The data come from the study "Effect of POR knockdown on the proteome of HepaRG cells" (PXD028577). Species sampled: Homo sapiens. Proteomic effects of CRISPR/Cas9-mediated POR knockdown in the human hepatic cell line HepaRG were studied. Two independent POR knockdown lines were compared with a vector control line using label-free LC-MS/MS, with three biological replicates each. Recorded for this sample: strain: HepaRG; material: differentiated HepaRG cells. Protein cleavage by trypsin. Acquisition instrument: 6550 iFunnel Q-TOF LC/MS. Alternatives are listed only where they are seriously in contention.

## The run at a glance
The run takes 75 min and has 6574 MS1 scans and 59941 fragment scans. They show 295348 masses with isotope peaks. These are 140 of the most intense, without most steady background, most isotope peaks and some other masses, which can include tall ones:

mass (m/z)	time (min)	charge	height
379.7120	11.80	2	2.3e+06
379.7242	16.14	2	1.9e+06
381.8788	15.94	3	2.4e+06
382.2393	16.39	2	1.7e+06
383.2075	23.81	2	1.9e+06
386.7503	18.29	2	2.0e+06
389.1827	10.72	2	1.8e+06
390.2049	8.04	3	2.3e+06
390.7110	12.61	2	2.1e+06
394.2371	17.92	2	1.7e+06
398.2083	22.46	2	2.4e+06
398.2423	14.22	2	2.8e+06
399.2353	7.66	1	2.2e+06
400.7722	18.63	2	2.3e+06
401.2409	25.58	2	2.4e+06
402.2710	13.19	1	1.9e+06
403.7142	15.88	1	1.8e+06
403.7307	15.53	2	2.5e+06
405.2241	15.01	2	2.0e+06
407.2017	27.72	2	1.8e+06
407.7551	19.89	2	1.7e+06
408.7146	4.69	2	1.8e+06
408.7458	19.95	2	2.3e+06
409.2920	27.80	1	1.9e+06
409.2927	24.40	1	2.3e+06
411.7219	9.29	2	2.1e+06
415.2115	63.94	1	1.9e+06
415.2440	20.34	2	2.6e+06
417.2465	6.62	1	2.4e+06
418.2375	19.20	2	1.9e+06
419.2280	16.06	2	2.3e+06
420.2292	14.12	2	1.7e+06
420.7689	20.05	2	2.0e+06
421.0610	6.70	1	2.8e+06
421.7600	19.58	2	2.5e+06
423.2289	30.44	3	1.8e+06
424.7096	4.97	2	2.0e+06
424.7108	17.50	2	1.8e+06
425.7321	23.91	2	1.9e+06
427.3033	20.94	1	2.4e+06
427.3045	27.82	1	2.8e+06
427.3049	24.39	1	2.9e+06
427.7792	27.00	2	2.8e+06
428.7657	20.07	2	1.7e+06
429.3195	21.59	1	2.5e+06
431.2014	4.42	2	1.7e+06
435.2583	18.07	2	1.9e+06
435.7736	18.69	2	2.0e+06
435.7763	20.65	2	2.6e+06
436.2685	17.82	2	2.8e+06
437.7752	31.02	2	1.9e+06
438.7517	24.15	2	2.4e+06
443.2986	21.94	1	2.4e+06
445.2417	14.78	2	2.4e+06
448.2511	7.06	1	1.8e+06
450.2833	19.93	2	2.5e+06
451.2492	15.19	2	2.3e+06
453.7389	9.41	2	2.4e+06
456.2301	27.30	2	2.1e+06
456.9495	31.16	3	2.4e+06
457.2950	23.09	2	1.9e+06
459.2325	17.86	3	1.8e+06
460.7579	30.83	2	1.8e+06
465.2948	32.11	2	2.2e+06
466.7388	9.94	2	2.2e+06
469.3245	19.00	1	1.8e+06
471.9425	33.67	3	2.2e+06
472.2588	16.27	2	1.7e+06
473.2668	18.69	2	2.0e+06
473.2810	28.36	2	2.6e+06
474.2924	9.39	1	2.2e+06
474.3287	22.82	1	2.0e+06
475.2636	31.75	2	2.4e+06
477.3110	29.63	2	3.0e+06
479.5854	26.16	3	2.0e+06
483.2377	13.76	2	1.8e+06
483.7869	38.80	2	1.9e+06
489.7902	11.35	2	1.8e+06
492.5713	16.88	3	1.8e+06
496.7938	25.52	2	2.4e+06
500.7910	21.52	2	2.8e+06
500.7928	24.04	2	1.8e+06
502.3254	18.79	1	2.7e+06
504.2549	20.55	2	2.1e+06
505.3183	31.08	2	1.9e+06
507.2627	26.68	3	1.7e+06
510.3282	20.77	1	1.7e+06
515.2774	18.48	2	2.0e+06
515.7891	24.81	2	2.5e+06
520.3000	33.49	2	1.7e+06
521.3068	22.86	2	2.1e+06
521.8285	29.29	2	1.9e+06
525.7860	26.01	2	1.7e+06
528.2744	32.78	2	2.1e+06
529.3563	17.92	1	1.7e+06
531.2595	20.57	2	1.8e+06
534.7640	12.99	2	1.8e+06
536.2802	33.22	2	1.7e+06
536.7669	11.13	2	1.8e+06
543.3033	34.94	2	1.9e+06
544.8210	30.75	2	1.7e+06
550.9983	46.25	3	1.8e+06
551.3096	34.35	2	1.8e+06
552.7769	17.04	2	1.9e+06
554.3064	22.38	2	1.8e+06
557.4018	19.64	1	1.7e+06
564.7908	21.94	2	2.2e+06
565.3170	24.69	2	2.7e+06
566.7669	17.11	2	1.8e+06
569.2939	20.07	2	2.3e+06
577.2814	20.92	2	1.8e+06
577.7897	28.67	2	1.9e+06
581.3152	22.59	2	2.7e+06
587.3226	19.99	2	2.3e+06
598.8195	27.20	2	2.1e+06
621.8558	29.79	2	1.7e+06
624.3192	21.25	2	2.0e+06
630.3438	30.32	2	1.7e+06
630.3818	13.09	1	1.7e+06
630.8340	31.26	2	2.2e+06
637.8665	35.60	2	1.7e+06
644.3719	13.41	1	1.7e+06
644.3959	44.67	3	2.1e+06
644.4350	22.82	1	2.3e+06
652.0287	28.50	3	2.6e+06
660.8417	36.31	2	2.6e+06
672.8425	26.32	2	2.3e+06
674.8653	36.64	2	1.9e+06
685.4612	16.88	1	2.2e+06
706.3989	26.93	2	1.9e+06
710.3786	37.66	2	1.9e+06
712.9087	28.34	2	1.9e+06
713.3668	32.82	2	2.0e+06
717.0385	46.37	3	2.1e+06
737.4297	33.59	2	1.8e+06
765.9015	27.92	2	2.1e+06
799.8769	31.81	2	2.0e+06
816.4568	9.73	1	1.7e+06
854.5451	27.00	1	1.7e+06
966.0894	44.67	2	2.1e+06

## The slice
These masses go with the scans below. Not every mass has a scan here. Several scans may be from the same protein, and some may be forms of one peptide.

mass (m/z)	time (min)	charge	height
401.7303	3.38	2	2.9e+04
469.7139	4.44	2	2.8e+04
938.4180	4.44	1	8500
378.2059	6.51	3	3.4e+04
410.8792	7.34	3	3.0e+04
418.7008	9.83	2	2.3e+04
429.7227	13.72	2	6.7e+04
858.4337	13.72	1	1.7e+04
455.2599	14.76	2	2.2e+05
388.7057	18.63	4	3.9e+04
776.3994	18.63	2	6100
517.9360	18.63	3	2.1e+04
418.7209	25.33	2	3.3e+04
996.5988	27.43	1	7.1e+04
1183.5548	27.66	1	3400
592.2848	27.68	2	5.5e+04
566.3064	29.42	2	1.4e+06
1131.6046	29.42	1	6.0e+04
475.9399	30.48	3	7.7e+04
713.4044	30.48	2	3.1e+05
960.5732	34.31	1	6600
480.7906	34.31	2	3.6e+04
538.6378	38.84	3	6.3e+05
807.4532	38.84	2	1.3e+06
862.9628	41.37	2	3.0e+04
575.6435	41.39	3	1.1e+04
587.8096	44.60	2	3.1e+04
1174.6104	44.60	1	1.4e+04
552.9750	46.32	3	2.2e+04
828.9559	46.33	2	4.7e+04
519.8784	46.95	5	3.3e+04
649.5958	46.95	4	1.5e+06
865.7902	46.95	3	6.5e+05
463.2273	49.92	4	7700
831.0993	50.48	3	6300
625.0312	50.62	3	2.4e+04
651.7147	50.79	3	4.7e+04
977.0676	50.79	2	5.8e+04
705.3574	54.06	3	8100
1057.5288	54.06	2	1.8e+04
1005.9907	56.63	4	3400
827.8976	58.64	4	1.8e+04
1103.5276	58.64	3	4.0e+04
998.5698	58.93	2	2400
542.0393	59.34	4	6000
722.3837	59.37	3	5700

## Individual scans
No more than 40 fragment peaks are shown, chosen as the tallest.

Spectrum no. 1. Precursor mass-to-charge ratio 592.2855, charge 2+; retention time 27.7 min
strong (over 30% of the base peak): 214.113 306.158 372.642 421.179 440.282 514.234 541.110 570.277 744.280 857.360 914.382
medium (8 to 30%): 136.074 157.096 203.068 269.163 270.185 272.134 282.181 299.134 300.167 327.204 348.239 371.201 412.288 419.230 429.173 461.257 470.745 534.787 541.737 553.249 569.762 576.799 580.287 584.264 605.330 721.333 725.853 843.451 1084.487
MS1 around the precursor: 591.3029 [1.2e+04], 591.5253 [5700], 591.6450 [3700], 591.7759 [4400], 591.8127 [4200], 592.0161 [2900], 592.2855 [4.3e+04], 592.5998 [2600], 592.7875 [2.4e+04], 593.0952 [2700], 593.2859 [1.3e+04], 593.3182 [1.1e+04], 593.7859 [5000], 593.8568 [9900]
Ion assignments:
- 136.074: Y immonium
- 157.096: b2
- 270.185: b3
- 306.158: y2
- 327.204: b4
- 372.642: y5^2+
- 412.288: a5
- 421.179: y3
- 440.282: b5
- 514.234: y8^2+
- 744.280: y5
- 857.360: y6
- 914.382: y7
- 1084.487: y9
Rank 1: VGLGIC(cam)YDMR, very high, 99%

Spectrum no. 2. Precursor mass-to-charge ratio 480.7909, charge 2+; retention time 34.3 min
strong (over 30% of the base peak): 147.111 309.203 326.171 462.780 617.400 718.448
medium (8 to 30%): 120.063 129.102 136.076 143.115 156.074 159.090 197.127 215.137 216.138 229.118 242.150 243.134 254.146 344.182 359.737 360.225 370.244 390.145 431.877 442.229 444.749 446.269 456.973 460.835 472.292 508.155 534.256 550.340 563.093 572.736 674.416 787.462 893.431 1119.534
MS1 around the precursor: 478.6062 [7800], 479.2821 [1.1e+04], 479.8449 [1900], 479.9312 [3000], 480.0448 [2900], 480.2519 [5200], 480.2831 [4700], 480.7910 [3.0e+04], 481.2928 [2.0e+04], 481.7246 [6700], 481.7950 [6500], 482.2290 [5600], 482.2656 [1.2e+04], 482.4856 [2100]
Ion assignments:
- 129.102: y1-H2O
- 147.111: y1
- 215.137: a2
- 243.134: b2
- 309.203: y5^2+
- 326.171: b3-H2O
- 344.182: b3
- 617.400: y5
- 718.448: y6
Rank 1: ELTPFLLK, high, 90%

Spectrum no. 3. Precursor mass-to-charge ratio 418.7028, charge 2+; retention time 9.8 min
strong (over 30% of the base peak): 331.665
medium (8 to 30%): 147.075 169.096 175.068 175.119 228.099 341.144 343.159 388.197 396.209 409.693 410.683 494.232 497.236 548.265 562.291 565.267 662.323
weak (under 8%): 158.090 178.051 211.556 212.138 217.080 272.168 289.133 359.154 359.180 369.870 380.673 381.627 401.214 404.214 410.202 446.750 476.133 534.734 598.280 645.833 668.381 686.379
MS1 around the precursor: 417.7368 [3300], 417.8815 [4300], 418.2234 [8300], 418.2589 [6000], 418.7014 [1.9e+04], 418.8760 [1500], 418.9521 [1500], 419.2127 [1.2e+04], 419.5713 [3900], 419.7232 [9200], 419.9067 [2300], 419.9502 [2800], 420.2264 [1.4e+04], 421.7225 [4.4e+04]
Ion assignments:
- 147.075: a2
- 158.090: y1-NH3
- 169.096: internal-PA
- 175.068: b2
- 175.119: y1
- 331.665: y6^2+
- 343.159: b4
- 409.693: precursor-H2O^2+
- 494.232: y4
- 565.267: y5
- 662.323: y6
Rank 1: SSPAFGDR, high, 85%

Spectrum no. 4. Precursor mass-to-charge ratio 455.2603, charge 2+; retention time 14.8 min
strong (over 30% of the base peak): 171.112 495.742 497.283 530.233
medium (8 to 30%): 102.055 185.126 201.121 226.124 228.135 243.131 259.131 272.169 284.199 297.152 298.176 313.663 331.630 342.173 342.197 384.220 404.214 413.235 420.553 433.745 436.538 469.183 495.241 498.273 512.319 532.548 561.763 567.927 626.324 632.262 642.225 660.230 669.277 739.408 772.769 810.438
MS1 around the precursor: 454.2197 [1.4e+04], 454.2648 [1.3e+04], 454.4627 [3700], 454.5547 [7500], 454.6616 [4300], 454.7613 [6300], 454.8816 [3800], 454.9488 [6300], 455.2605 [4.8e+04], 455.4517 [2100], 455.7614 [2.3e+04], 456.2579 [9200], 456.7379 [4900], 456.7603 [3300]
Ion assignments:
- 102.055: E immonium
- 171.112: b2
- 272.169: y2
- 284.199: b3
- 313.663: y6^2+
- 413.235: b4
- 497.283: y5
- 626.324: y6
- 739.408: y7
- 810.438: y8
Rank 1: VAIEPGAPR, very high, 99%

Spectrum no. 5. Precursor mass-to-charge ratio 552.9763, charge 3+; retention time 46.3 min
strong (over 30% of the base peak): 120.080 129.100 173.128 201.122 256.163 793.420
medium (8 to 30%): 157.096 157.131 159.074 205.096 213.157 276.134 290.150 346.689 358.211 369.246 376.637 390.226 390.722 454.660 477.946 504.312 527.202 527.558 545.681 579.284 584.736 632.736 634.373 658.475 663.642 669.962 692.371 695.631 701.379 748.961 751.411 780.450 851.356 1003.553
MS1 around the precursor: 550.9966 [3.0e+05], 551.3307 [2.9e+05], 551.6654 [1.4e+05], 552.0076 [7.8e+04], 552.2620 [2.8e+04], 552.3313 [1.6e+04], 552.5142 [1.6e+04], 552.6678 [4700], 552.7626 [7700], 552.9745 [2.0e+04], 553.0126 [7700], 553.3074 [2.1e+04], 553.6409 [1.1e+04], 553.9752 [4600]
Ion assignments:
- 120.080: F immonium
- 129.100: a1
- 157.096: b1
- 213.157: internal-VI
- 256.163: b2
- 276.134: internal-FQ
- 290.150: y4^2+
- 346.689: y5^2+
- 369.246: b3
- 579.284: y4
- 692.371: y5
- 701.379: y12^2+
- 751.411: b7
- 793.420: y6
- 1003.553: y8
Rank 1: (carb)-LVINGNPITIFQER, high, 85%

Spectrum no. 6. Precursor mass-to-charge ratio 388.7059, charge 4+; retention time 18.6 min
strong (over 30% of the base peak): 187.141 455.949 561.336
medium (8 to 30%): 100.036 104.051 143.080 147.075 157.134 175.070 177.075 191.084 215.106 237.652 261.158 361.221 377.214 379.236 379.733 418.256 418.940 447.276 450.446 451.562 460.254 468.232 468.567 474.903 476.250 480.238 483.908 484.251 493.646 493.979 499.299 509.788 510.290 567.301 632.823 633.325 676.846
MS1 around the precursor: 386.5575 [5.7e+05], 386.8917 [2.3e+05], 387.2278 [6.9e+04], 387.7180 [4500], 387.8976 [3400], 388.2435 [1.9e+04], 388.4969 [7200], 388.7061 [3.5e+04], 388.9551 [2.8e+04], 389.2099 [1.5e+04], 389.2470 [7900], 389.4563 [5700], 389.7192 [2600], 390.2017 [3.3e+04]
Ion assignments:
- 104.051: M immonium
- 261.158: y2
- 460.254: y8^2+
- 480.238: y13^3+
- 509.788: y9^2+
- 510.290: y9^2+ isotope
- 567.301: y10^2+
- 632.823: y11^2+
Rank 1: LSSMDVTHAHLVNK, high, 90%

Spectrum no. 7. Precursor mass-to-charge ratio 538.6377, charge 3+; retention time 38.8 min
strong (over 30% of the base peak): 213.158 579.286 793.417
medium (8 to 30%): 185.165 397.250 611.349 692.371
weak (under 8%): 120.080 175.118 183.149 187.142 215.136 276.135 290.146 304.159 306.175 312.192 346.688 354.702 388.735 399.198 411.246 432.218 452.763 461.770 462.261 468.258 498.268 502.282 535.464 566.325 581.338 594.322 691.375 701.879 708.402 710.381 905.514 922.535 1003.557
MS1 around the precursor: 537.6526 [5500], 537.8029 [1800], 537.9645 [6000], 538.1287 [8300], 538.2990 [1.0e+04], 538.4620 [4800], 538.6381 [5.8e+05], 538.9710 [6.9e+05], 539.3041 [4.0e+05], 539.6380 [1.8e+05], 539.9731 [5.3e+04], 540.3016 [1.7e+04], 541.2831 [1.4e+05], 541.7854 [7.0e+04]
Against scan 5, this peptide measures about 43.02 Da lighter. Shared peaks include that scan's y4, y4^2+, y5, y5^2+, y6 and y8. Moved by the same mass: that scan's b7 to 708.402.
Ion assignments:
- 120.080: F immonium
- 175.118: y1
- 185.165: a2
- 187.142: internal-IT-CO
- 213.158: b2
- 215.136: internal-IT
- 276.135: internal-FQ
- 290.146: y4^2+
- 304.159: y2
- 312.192: internal-PIT
- 346.688: y5^2+
- 399.198: internal-INGN
- 432.218: y3
- 502.282: y8^2+
- 579.286: y4
- 594.322: b6-NH3
- 611.349: b6
- 691.375: b7-NH3
- 692.371: y5
- 708.402: b7
- 793.417: y6
- 905.514: b9-NH3
- 922.535: b9
- 1003.557: y8
Rank 1: LVINGNPITIFQER, very high, 99%

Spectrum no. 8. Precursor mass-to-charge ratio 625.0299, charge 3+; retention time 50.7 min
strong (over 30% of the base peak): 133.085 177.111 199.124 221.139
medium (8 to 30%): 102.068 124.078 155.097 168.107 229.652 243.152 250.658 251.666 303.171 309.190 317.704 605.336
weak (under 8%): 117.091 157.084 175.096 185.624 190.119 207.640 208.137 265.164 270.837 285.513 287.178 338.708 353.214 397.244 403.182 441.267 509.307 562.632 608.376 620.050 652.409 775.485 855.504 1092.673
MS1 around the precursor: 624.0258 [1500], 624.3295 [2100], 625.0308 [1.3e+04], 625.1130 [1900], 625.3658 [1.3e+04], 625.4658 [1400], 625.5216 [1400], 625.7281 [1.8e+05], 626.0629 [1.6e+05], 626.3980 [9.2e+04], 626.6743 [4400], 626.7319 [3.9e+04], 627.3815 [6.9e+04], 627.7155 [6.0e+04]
Ion assignments:
- 303.171: y5^2+
- 309.190: b3-H2O
- 509.307: b5-H2O
- 605.336: y5
Rank 1: VLNSIISSLDLLPYGLR, low, 60%

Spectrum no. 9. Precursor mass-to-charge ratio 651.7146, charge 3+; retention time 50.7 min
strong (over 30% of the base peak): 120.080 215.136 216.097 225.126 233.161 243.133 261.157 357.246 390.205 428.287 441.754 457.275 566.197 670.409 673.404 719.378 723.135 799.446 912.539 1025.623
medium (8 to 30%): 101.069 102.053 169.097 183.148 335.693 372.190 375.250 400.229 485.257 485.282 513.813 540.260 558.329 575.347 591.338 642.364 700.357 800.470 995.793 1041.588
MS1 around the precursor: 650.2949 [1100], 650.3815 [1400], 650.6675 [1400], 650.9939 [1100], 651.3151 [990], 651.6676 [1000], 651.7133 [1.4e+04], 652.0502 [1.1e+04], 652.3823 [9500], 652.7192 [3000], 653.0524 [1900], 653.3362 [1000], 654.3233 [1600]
Ion assignments:
- 101.069: Q immonium
- 102.053: a1
- 120.080: F immonium
- 169.097: internal-AP
- 215.136: a2
- 216.097: internal-SQ
- 225.126: b2-H2O
- 243.133: b2
- 261.157: internal-IF
- 357.246: y3
- 372.190: b3-H2O
- 390.205: b3
- 400.229: y7^2+
- 428.287: y4
- 485.257: internal-LELE
- 485.282: b4-H2O
- 670.409: y6
- 673.404: y12-H2O^2+
- 700.357: b6-H2O
- 799.446: y7
- 912.539: y8
- 1025.623: y9
- 1041.588: b9
Rank 1: EIFLSQPILLELEAPLK, very high, 99%

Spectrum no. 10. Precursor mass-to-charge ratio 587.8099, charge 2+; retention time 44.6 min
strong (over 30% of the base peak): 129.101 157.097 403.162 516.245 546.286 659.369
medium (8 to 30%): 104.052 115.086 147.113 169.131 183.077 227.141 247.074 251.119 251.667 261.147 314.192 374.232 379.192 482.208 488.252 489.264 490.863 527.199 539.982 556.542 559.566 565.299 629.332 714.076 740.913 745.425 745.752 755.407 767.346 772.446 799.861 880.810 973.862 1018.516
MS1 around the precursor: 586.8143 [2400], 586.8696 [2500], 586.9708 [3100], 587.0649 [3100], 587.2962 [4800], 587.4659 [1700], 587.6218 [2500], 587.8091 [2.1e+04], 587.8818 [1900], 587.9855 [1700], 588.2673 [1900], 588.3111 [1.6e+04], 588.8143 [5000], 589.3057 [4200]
Ion assignments:
- 104.052: M immonium
- 129.101: a1
- 147.113: y1
- 157.097: b1
- 247.074: internal-MD
- 403.162: b3
- 488.252: a4
- 489.264: y4
- 516.245: b4
- 546.286: y5
- 629.332: b5
- 659.369: y6
- 772.446: y7
- 1018.516: y9
Rank 1: (carb)-IMDLLGDQVK, high, 90%

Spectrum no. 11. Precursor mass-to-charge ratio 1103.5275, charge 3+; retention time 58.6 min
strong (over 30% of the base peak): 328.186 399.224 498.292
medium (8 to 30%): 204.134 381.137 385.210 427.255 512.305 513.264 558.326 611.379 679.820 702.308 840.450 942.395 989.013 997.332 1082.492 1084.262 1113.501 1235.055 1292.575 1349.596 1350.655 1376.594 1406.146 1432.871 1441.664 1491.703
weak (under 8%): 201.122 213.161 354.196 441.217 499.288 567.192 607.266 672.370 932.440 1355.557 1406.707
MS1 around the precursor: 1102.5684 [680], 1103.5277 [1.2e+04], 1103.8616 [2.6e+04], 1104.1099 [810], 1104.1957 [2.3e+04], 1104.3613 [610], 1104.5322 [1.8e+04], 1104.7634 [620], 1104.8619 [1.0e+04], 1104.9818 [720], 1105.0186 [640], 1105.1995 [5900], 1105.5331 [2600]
Ion assignments:
- 204.134: y2
- 213.161: internal-IV
- 328.186: b3
- 399.224: internal-DIVA
- 427.255: b4
- 498.292: b5
- 607.266: y10^2+
- 611.379: b6
- 840.450: b8
- 942.395: y15^2+
- 1082.492: y9
- 1235.055: y20^2+
- 1292.575: y21^2+
- 1349.596: y22^2+
- 1376.594: y11
- 1406.146: y23^2+
- 1441.664: y24^2+
Rank 1: VDIVAINDPFIDLNYMVYMFQYDSTHGK, high, 90%

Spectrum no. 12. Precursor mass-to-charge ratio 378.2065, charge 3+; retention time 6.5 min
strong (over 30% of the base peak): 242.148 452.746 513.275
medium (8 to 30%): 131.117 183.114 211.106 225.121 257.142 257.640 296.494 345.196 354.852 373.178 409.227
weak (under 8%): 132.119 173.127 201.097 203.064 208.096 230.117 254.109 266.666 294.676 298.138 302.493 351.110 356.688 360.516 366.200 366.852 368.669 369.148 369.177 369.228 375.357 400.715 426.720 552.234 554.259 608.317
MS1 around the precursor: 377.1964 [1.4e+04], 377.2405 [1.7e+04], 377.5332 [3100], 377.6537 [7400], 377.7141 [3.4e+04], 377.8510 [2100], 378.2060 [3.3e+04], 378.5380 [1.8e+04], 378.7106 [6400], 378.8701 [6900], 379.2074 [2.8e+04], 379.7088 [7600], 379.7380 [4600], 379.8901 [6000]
Ion assignments:
- 211.106: b2-H2O
- 294.676: y5^2+
- 298.138: b3-H2O
- 345.196: y6^2+
- 400.715: y7-NH3^2+
- 409.227: y7^2+
- 452.746: y8^2+
Rank 1: EVSQTGDLRK, high, 90%

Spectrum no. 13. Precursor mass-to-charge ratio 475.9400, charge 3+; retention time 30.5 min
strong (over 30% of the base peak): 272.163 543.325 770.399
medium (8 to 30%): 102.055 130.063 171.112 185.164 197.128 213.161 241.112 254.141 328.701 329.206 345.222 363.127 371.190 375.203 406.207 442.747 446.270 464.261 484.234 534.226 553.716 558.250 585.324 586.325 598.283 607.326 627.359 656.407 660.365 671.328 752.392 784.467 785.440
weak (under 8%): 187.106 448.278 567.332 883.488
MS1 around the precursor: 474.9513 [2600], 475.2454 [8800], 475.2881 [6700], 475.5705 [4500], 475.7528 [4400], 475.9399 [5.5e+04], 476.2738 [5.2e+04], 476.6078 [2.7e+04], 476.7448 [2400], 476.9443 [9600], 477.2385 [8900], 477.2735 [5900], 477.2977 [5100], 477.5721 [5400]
Ion assignments:
- 171.112: internal-LG
- 185.164: a2
- 213.161: b2
- 272.163: y5^2+
- 345.222: y3
- 446.270: y4
- 543.325: y5
- 585.324: b6
- 607.326: y12^2+
- 656.407: y6
- 752.392: b8-H2O
- 770.399: b8
- 784.467: y7
- 883.488: b9
Rank 1: VLSGDLGQLPTGIR, very high, 99%

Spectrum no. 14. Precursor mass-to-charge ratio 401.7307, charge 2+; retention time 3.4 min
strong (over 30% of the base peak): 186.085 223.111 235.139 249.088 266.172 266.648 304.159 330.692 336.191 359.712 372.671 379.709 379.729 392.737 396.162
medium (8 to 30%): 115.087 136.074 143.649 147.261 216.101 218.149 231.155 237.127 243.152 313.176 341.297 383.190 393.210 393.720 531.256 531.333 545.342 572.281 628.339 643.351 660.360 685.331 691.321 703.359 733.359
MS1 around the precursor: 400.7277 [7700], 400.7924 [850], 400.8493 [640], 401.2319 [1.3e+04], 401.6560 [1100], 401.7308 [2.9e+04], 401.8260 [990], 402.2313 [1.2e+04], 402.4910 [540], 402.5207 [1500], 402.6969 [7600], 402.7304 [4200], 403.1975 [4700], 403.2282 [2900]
Ion assignments: nothing assigned
Rank 1: no peptide assigned

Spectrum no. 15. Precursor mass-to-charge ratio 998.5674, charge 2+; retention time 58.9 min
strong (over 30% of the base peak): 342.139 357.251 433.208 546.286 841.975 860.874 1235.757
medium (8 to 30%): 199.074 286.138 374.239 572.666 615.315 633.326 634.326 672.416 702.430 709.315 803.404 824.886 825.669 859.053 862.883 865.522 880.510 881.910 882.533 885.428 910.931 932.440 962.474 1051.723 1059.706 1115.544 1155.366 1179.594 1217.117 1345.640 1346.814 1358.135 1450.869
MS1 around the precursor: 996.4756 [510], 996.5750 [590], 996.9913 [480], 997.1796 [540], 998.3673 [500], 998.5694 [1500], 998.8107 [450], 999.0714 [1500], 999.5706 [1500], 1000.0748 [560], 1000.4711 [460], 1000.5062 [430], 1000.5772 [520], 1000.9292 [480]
Ion assignments:
- 286.138: b2
- 357.251: y3
- 433.208: b3
- 546.286: b4
- 615.315: b5-H2O
- 633.326: b5
- 1235.757: y11
- 1346.814: y12-NH3
- 1450.869: y13
Rank 1: (carb)-EIFLSQPILLELEAPLK, low, 40%

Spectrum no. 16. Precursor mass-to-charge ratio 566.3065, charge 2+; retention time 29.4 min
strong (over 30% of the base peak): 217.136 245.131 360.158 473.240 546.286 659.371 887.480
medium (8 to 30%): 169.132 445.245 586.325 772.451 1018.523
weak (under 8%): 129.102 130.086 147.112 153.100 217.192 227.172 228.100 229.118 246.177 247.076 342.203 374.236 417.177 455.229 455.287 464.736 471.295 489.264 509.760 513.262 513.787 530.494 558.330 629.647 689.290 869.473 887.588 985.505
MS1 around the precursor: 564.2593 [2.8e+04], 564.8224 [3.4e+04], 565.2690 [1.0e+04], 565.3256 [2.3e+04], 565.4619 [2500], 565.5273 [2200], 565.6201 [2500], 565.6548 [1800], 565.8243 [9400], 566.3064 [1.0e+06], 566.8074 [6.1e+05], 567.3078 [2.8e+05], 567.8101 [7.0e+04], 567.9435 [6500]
Relative to scan 10, the neutral mass is about 43.01 Da lighter. Recurring here: scan 10's y1, y4, y5, y6, y7 and y9. Moved by the same mass: that scan's b3 to 360.158, b4 to 473.240, b5 to 586.325.
Ion assignments:
- 129.102: y1-H2O
- 130.086: y1-NH3
- 147.112: y1
- 217.136: a2
- 229.118: internal-DL
- 245.131: b2
- 246.177: y2
- 247.076: internal-MD
- 342.203: internal-DLL
- 360.158: b3
- 374.236: y3
- 445.245: a4
- 455.229: b4-H2O
- 473.240: b4
- 489.264: y4
- 509.760: y9^2+
- 546.286: y5
- 558.330: a5
- 586.325: b5
- 659.371: y6
- 772.451: y7
- 869.473: y8-H2O
- 887.480: y8
- 985.505: b9
- 1018.523: y9
Rank 1: IMDLLGDQVK, very high, 99%

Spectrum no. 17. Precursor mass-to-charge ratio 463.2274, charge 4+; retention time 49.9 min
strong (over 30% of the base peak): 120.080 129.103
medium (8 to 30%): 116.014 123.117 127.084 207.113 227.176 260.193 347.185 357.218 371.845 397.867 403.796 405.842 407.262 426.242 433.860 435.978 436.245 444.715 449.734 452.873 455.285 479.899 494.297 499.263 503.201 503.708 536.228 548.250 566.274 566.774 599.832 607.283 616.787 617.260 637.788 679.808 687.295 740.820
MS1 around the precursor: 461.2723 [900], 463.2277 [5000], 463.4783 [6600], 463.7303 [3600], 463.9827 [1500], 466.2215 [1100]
Ion assignments:
- 120.080: F immonium
- 127.084: a2
- 129.103: y1-H2O
- 260.193: y2
- 407.262: y3
- 494.297: y4
- 503.201: y8^2+
- 607.283: y10-H2O^2+
Rank 1: GPGLFFILPC(cam)TDSFIK + a calcium ion in place of two protons (+37.947 Da) (site open), very low, 35%

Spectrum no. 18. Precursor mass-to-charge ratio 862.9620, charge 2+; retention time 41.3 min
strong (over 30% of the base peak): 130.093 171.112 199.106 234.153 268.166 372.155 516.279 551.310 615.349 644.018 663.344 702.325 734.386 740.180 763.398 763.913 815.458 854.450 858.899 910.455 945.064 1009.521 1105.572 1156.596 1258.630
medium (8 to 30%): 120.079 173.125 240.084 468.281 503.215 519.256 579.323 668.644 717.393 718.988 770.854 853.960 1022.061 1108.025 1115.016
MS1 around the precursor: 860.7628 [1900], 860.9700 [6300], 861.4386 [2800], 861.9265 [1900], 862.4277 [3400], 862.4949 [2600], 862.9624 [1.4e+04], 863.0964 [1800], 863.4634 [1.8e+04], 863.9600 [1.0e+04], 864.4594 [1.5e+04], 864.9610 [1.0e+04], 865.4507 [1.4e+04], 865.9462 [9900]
Ion assignments:
- 120.079: F immonium
- 173.125: a2
- 468.281: b5
- 551.310: b6-H2O
- 734.386: y14^2+
- 763.398: y8
- 815.458: b8
- 853.960: precursor-H2O^2+
- 854.450: precursor-NH3^2+
- 910.455: y9
- 1009.521: y10
- 1156.596: y11
Rank 1: SIGPLTFVFTGTGNVSK, high, 90%

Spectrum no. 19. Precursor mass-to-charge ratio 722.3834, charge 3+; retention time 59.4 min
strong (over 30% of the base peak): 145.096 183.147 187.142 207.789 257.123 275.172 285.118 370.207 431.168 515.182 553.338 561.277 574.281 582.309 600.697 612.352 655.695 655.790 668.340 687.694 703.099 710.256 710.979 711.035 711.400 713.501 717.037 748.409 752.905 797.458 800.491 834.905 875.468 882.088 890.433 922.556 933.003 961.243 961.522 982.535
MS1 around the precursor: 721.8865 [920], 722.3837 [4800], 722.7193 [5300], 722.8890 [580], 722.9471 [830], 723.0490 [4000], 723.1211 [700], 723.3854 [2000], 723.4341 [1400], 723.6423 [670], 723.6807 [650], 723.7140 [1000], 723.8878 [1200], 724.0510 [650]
Ion assignments:
- 982.535: y8
Rank 1: NMDPRLQQTVVLSHRNTR, very low, 30%

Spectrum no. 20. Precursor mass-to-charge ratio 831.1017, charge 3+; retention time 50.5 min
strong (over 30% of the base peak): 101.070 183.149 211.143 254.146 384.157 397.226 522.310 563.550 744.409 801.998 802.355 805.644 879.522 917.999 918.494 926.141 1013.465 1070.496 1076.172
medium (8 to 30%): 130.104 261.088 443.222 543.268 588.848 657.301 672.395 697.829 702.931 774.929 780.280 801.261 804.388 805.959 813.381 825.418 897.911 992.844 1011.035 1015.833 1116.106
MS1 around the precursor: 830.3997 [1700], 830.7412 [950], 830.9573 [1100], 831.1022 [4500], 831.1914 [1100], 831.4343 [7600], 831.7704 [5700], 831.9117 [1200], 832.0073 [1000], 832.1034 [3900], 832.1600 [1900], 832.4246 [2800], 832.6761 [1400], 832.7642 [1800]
Ion assignments:
- 261.088: b2
- 522.310: y4
- 657.301: b5
- 672.395: y13^2+
- 744.409: y20^3+
- 825.418: precursor-NH3^3+
- 917.999: y17^2+
- 918.494: y17^2+ isotope
- 1011.035: y18^2+
- 1116.106: y20^2+
Rank 1: MEPLWTGFWPAPSLSLGVPLHR, low, 60%

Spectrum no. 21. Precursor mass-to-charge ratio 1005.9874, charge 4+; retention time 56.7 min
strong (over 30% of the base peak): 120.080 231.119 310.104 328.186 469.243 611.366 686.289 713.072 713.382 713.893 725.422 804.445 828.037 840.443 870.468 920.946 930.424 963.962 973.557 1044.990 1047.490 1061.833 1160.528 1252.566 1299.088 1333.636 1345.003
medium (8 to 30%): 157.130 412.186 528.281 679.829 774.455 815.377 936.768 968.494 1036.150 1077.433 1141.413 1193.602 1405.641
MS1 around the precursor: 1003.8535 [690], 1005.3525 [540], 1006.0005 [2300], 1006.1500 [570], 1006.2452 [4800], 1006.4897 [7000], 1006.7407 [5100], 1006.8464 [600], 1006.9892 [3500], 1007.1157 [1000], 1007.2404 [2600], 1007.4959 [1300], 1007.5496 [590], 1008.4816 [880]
Ion assignments:
- 120.080: F immonium
- 328.186: b3
- 611.366: b6
- 713.382: y6-H2O
- 725.422: b7
- 815.377: y14-H2O^2+
- 828.037: y20^3+
- 840.443: b8
- 1044.990: y17^2+
Rank 1: VDIVAINDPFIDLNYMVYMFQYDSTHGKFHGTVK(carb), very low, 20% or VDIVAINDPFIDLNYMVYMFQYDSTHGK(carb)FHGTVK, very low, 15%

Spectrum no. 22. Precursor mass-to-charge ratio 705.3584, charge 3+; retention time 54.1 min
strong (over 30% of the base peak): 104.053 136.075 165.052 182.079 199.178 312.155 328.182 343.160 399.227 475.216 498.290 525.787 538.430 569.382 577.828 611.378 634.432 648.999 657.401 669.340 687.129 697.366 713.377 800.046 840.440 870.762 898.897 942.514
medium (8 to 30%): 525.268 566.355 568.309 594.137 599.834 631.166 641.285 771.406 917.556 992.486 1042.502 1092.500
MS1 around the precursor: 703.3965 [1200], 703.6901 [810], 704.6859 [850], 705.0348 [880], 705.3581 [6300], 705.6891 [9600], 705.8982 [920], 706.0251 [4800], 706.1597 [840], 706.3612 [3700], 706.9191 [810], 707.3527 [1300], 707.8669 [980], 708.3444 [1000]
Relative to scan 11, this peptide measures about 1194.51 Da lighter. Shared peaks include that scan's b3, b5, b6 and b8.
Ion assignments:
- 104.053: M immonium
- 136.075: Y immonium
- 182.079: y1
- 328.182: b3
- 343.160: internal-IND
- 498.290: b5
- 611.378: b6
- 840.440: b8
Rank 1: VDIVAINDPFIDLNYMVY, high, 90%

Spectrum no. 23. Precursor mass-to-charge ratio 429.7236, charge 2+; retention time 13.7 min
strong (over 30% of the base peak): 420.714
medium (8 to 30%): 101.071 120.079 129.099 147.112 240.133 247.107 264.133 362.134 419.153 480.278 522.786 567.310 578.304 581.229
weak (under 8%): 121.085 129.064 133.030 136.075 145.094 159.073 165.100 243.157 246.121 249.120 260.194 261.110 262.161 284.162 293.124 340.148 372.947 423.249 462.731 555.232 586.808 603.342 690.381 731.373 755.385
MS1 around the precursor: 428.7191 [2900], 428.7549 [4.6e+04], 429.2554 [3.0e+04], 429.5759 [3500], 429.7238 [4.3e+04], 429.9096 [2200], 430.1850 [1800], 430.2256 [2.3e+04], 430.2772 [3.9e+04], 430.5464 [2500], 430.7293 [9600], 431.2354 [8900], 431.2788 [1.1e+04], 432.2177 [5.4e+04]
Ion assignments:
- 101.071: a1
- 136.075: Y immonium
- 147.112: y1
- 260.194: y2
- 264.133: a2
- 284.162: y5^2+
- 362.134: b3-NH3
- 419.153: b4-NH3
- 420.714: precursor-H2O^2+
- 480.278: y4
- 567.310: y5
- 581.229: b5-H2O
Rank 1: QYSGYLK, very high, 99%

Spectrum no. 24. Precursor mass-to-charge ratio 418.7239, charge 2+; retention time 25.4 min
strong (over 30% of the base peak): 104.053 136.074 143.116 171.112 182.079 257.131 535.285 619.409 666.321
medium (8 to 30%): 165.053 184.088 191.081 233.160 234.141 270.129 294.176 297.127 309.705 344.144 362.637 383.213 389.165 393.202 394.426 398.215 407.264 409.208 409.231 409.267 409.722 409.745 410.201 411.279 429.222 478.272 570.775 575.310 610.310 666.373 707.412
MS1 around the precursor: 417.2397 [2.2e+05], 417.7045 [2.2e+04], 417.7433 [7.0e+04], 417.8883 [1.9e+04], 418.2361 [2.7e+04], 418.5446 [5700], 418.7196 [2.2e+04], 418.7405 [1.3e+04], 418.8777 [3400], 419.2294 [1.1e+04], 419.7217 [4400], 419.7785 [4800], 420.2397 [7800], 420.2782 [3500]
Ion assignments:
- 104.053: M immonium
- 143.116: a2
- 171.112: b2
- 234.141: y2
- 409.722: precursor-H2O^2+
- 410.201: precursor-NH3^2+
- 478.272: y4
- 535.285: y5
- 666.321: y6
Rank 1: GLMGPFSK, high, 90%

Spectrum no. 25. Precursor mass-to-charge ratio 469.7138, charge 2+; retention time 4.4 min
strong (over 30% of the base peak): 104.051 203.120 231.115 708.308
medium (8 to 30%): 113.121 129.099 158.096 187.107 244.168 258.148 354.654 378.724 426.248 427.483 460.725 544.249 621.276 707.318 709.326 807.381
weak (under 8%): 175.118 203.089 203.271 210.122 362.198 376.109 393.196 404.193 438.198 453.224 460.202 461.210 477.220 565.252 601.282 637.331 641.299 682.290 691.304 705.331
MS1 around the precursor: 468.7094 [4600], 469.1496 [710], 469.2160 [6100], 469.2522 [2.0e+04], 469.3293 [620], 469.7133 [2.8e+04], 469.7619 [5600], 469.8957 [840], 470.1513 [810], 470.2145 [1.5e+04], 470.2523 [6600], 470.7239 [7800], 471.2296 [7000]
Ion assignments:
- 104.051: M immonium
- 175.118: y1
- 187.107: internal-VS
- 203.120: a2
- 231.115: b2
- 354.654: y6^2+
- 404.193: y7^2+
- 621.276: y5
- 708.308: y6
- 807.381: y7
Rank 1: MVSGC(cam)QTR, high, 95%

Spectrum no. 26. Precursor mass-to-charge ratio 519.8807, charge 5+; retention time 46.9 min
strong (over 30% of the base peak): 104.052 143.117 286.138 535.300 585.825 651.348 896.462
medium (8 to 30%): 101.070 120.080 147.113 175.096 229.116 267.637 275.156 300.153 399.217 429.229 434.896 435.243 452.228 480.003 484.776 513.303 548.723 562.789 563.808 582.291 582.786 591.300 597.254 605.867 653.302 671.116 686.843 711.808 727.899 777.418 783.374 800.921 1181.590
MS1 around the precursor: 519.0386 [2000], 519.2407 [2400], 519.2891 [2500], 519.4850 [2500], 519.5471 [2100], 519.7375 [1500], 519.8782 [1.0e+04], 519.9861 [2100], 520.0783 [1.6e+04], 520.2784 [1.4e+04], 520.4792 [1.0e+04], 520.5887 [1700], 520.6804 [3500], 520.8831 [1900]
Ion assignments:
- 101.070: Q immonium
- 104.052: M immonium
- 120.080: F immonium
- 147.113: y1
- 229.116: internal-VE
- 286.138: internal-VEG
- 300.153: internal-EGL
- 435.243: y8^2+
- 484.776: y9^2+
- 535.300: y10^2+
- 562.789: b10^2+
- 582.291: b11-H2O^2+
- 582.786: b11-NH3^2+
- 585.825: y11^2+
- 591.300: b11^2+
- 651.348: y12^2+
- 783.374: b7
- 800.921: y15^2+
- 896.462: b8
- 1181.590: b11
Rank 1: VIHDNFGIVEGLMTTVHAITATQK, high, 90%

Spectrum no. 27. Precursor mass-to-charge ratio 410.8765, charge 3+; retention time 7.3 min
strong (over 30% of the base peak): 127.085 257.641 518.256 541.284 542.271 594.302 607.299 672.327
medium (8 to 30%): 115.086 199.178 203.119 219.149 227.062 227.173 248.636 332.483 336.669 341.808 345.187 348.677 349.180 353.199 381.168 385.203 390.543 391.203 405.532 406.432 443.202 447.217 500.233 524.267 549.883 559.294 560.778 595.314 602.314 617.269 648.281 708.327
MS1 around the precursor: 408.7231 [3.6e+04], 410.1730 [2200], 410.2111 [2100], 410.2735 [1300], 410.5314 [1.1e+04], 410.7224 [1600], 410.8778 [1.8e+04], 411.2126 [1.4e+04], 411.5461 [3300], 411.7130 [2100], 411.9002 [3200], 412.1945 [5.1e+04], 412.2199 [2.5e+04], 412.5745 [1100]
Ion assignments:
- 336.669: y6-NH3^2+
- 348.677: b6-NH3^2+
- 443.202: b4
- 447.217: y4
- 518.256: y5
- 524.267: b5-H2O
- 542.271: b5
- 672.327: y6-NH3
Rank 1: FHGTVK(carb)AENGK, low, 40%

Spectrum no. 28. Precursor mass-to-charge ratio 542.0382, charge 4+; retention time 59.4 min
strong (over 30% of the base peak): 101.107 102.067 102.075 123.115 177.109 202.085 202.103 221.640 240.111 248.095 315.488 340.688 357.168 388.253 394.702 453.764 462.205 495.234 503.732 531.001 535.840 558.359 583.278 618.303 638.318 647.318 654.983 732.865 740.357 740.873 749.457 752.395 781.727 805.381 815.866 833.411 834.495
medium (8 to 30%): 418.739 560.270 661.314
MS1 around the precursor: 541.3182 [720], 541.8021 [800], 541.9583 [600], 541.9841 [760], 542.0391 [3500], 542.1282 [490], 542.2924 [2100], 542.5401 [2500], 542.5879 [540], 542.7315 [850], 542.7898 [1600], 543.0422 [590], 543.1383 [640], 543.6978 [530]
Ion assignments:
- 101.107: K immonium
- 388.253: y4
- 558.359: y6
- 638.318: y12-H2O^2+
- 752.395: y14^2+
Rank 1: NSTIVFPLPIDMLQGIIGAK plus a calcium ion in place of two protons (+37.947 Da), site not determined, low, 40%

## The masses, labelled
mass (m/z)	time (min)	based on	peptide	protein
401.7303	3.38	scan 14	not assigned	-
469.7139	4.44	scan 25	MVSGC(cam)QTR	LRRC47
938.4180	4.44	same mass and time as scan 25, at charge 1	MVSGC(cam)QTR	LRRC47
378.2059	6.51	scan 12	EVSQTGDLRK	AASS
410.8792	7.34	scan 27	FHGTVK(carb)AENGK (only a guess)	GAPDH, if the peptide is right
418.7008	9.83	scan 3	SSPAFGDR	ALAD
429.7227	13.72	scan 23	QYSGYLK	CTSA
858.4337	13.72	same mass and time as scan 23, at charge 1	QYSGYLK	CTSA
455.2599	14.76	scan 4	VAIEPGAPR	SORD
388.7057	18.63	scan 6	LSSMDVTHAHLVNK	GLYAT
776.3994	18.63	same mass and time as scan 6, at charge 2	LSSMDVTHAHLVNK	GLYAT
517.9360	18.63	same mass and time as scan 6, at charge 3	LSSMDVTHAHLVNK	GLYAT
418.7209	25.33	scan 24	GLMGPFSK	AASS
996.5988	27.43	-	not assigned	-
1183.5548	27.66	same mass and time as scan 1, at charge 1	VGLGIC(cam)YDMR	NIT2
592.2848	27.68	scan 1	VGLGIC(cam)YDMR	NIT2
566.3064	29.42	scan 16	IMDLLGDQVK	MAOA
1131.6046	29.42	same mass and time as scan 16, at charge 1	IMDLLGDQVK	MAOA
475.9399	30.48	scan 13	VLSGDLGQLPTGIR	PCK2
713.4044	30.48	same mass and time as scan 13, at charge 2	VLSGDLGQLPTGIR	PCK2
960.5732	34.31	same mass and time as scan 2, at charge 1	ELTPFLLK	GLYAT
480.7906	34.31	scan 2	ELTPFLLK	GLYAT
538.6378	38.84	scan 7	LVINGNPITIFQER	GAPDH
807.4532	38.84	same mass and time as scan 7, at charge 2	LVINGNPITIFQER	GAPDH
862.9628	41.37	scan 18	SIGPLTFVFTGTGNVSK	AASS
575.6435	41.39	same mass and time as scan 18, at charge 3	SIGPLTFVFTGTGNVSK	AASS
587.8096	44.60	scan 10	(carb)-IMDLLGDQVK	MAOA
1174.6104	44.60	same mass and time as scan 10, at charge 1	(carb)-IMDLLGDQVK	MAOA
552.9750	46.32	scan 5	(carb)-LVINGNPITIFQER	GAPDH
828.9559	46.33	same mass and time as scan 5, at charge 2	(carb)-LVINGNPITIFQER	GAPDH
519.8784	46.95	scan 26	VIHDNFGIVEGLMTTVHAITATQK	GAPDH
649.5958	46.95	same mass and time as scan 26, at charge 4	VIHDNFGIVEGLMTTVHAITATQK	GAPDH
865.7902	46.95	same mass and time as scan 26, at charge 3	VIHDNFGIVEGLMTTVHAITATQK	GAPDH
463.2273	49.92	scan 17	GPGLFFILPC(cam)TDSFIK, carrying a calcium ion in place of two protons (+37.947 Da) at an undetermined site (only a guess)	STOM, if the peptide is right
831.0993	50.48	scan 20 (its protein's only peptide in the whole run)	MEPLWTGFWPAPSLSLGVPLHR (uncertain)	RUSF1, if the peptide is right (rests on one peptide)
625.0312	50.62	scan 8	VLNSIISSLDLLPYGLR (uncertain)	IQGAP2, if the peptide is right
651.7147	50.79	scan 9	EIFLSQPILLELEAPLK	PPP1CB (or a close relative)
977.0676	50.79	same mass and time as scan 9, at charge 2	EIFLSQPILLELEAPLK	PPP1CB (or a close relative)
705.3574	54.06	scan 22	VDIVAINDPFIDLNYMVY	GAPDH
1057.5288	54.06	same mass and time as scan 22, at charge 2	VDIVAINDPFIDLNYMVY	GAPDH
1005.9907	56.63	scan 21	VDIVAINDPFIDLNYMVYMFQYDSTHGKFHGTVK(carb) (only a guess)	GAPDH, if the peptide is right
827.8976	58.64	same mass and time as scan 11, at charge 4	VDIVAINDPFIDLNYMVYMFQYDSTHGK	GAPDH
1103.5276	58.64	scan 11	VDIVAINDPFIDLNYMVYMFQYDSTHGK	GAPDH
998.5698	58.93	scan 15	(carb)-EIFLSQPILLELEAPLK (only a guess)	PPP1CB (or a close relative), if the peptide is right
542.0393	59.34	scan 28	NSTIVFPLPIDMLQGIIGAK plus a calcium ion in place of two protons (+37.947 Da), site not determined (only a guess)	STOM, if the peptide is right
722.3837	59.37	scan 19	NMDPRLQQTVVLSHRNTR (only a guess)	-

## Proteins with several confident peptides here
- Scans 2 and 6: 2 peptides of Glycine N-acyltransferase (GLYAT, Q6IB77). These scans cover residues 142-149 and 170-183 of its 296 residues.
- Scans 5, 7, 11, 22 and 26: 4 peptides of Glyceraldehyde-3-phosphate dehydrogenase (GAPDH, P04406). These scans cover residues 28-55, 67-80 and 163-186 of its 335 residues. Scans 21 and 27 may belong here too.
- Scans 12, 18 and 24: 3 peptides of Alpha-aminoadipic semialdehyde synthase, mitochondrial (AASS, Q9UDR5). These scans cover residues 213-229, 250-259 and 894-901 of its 926 residues.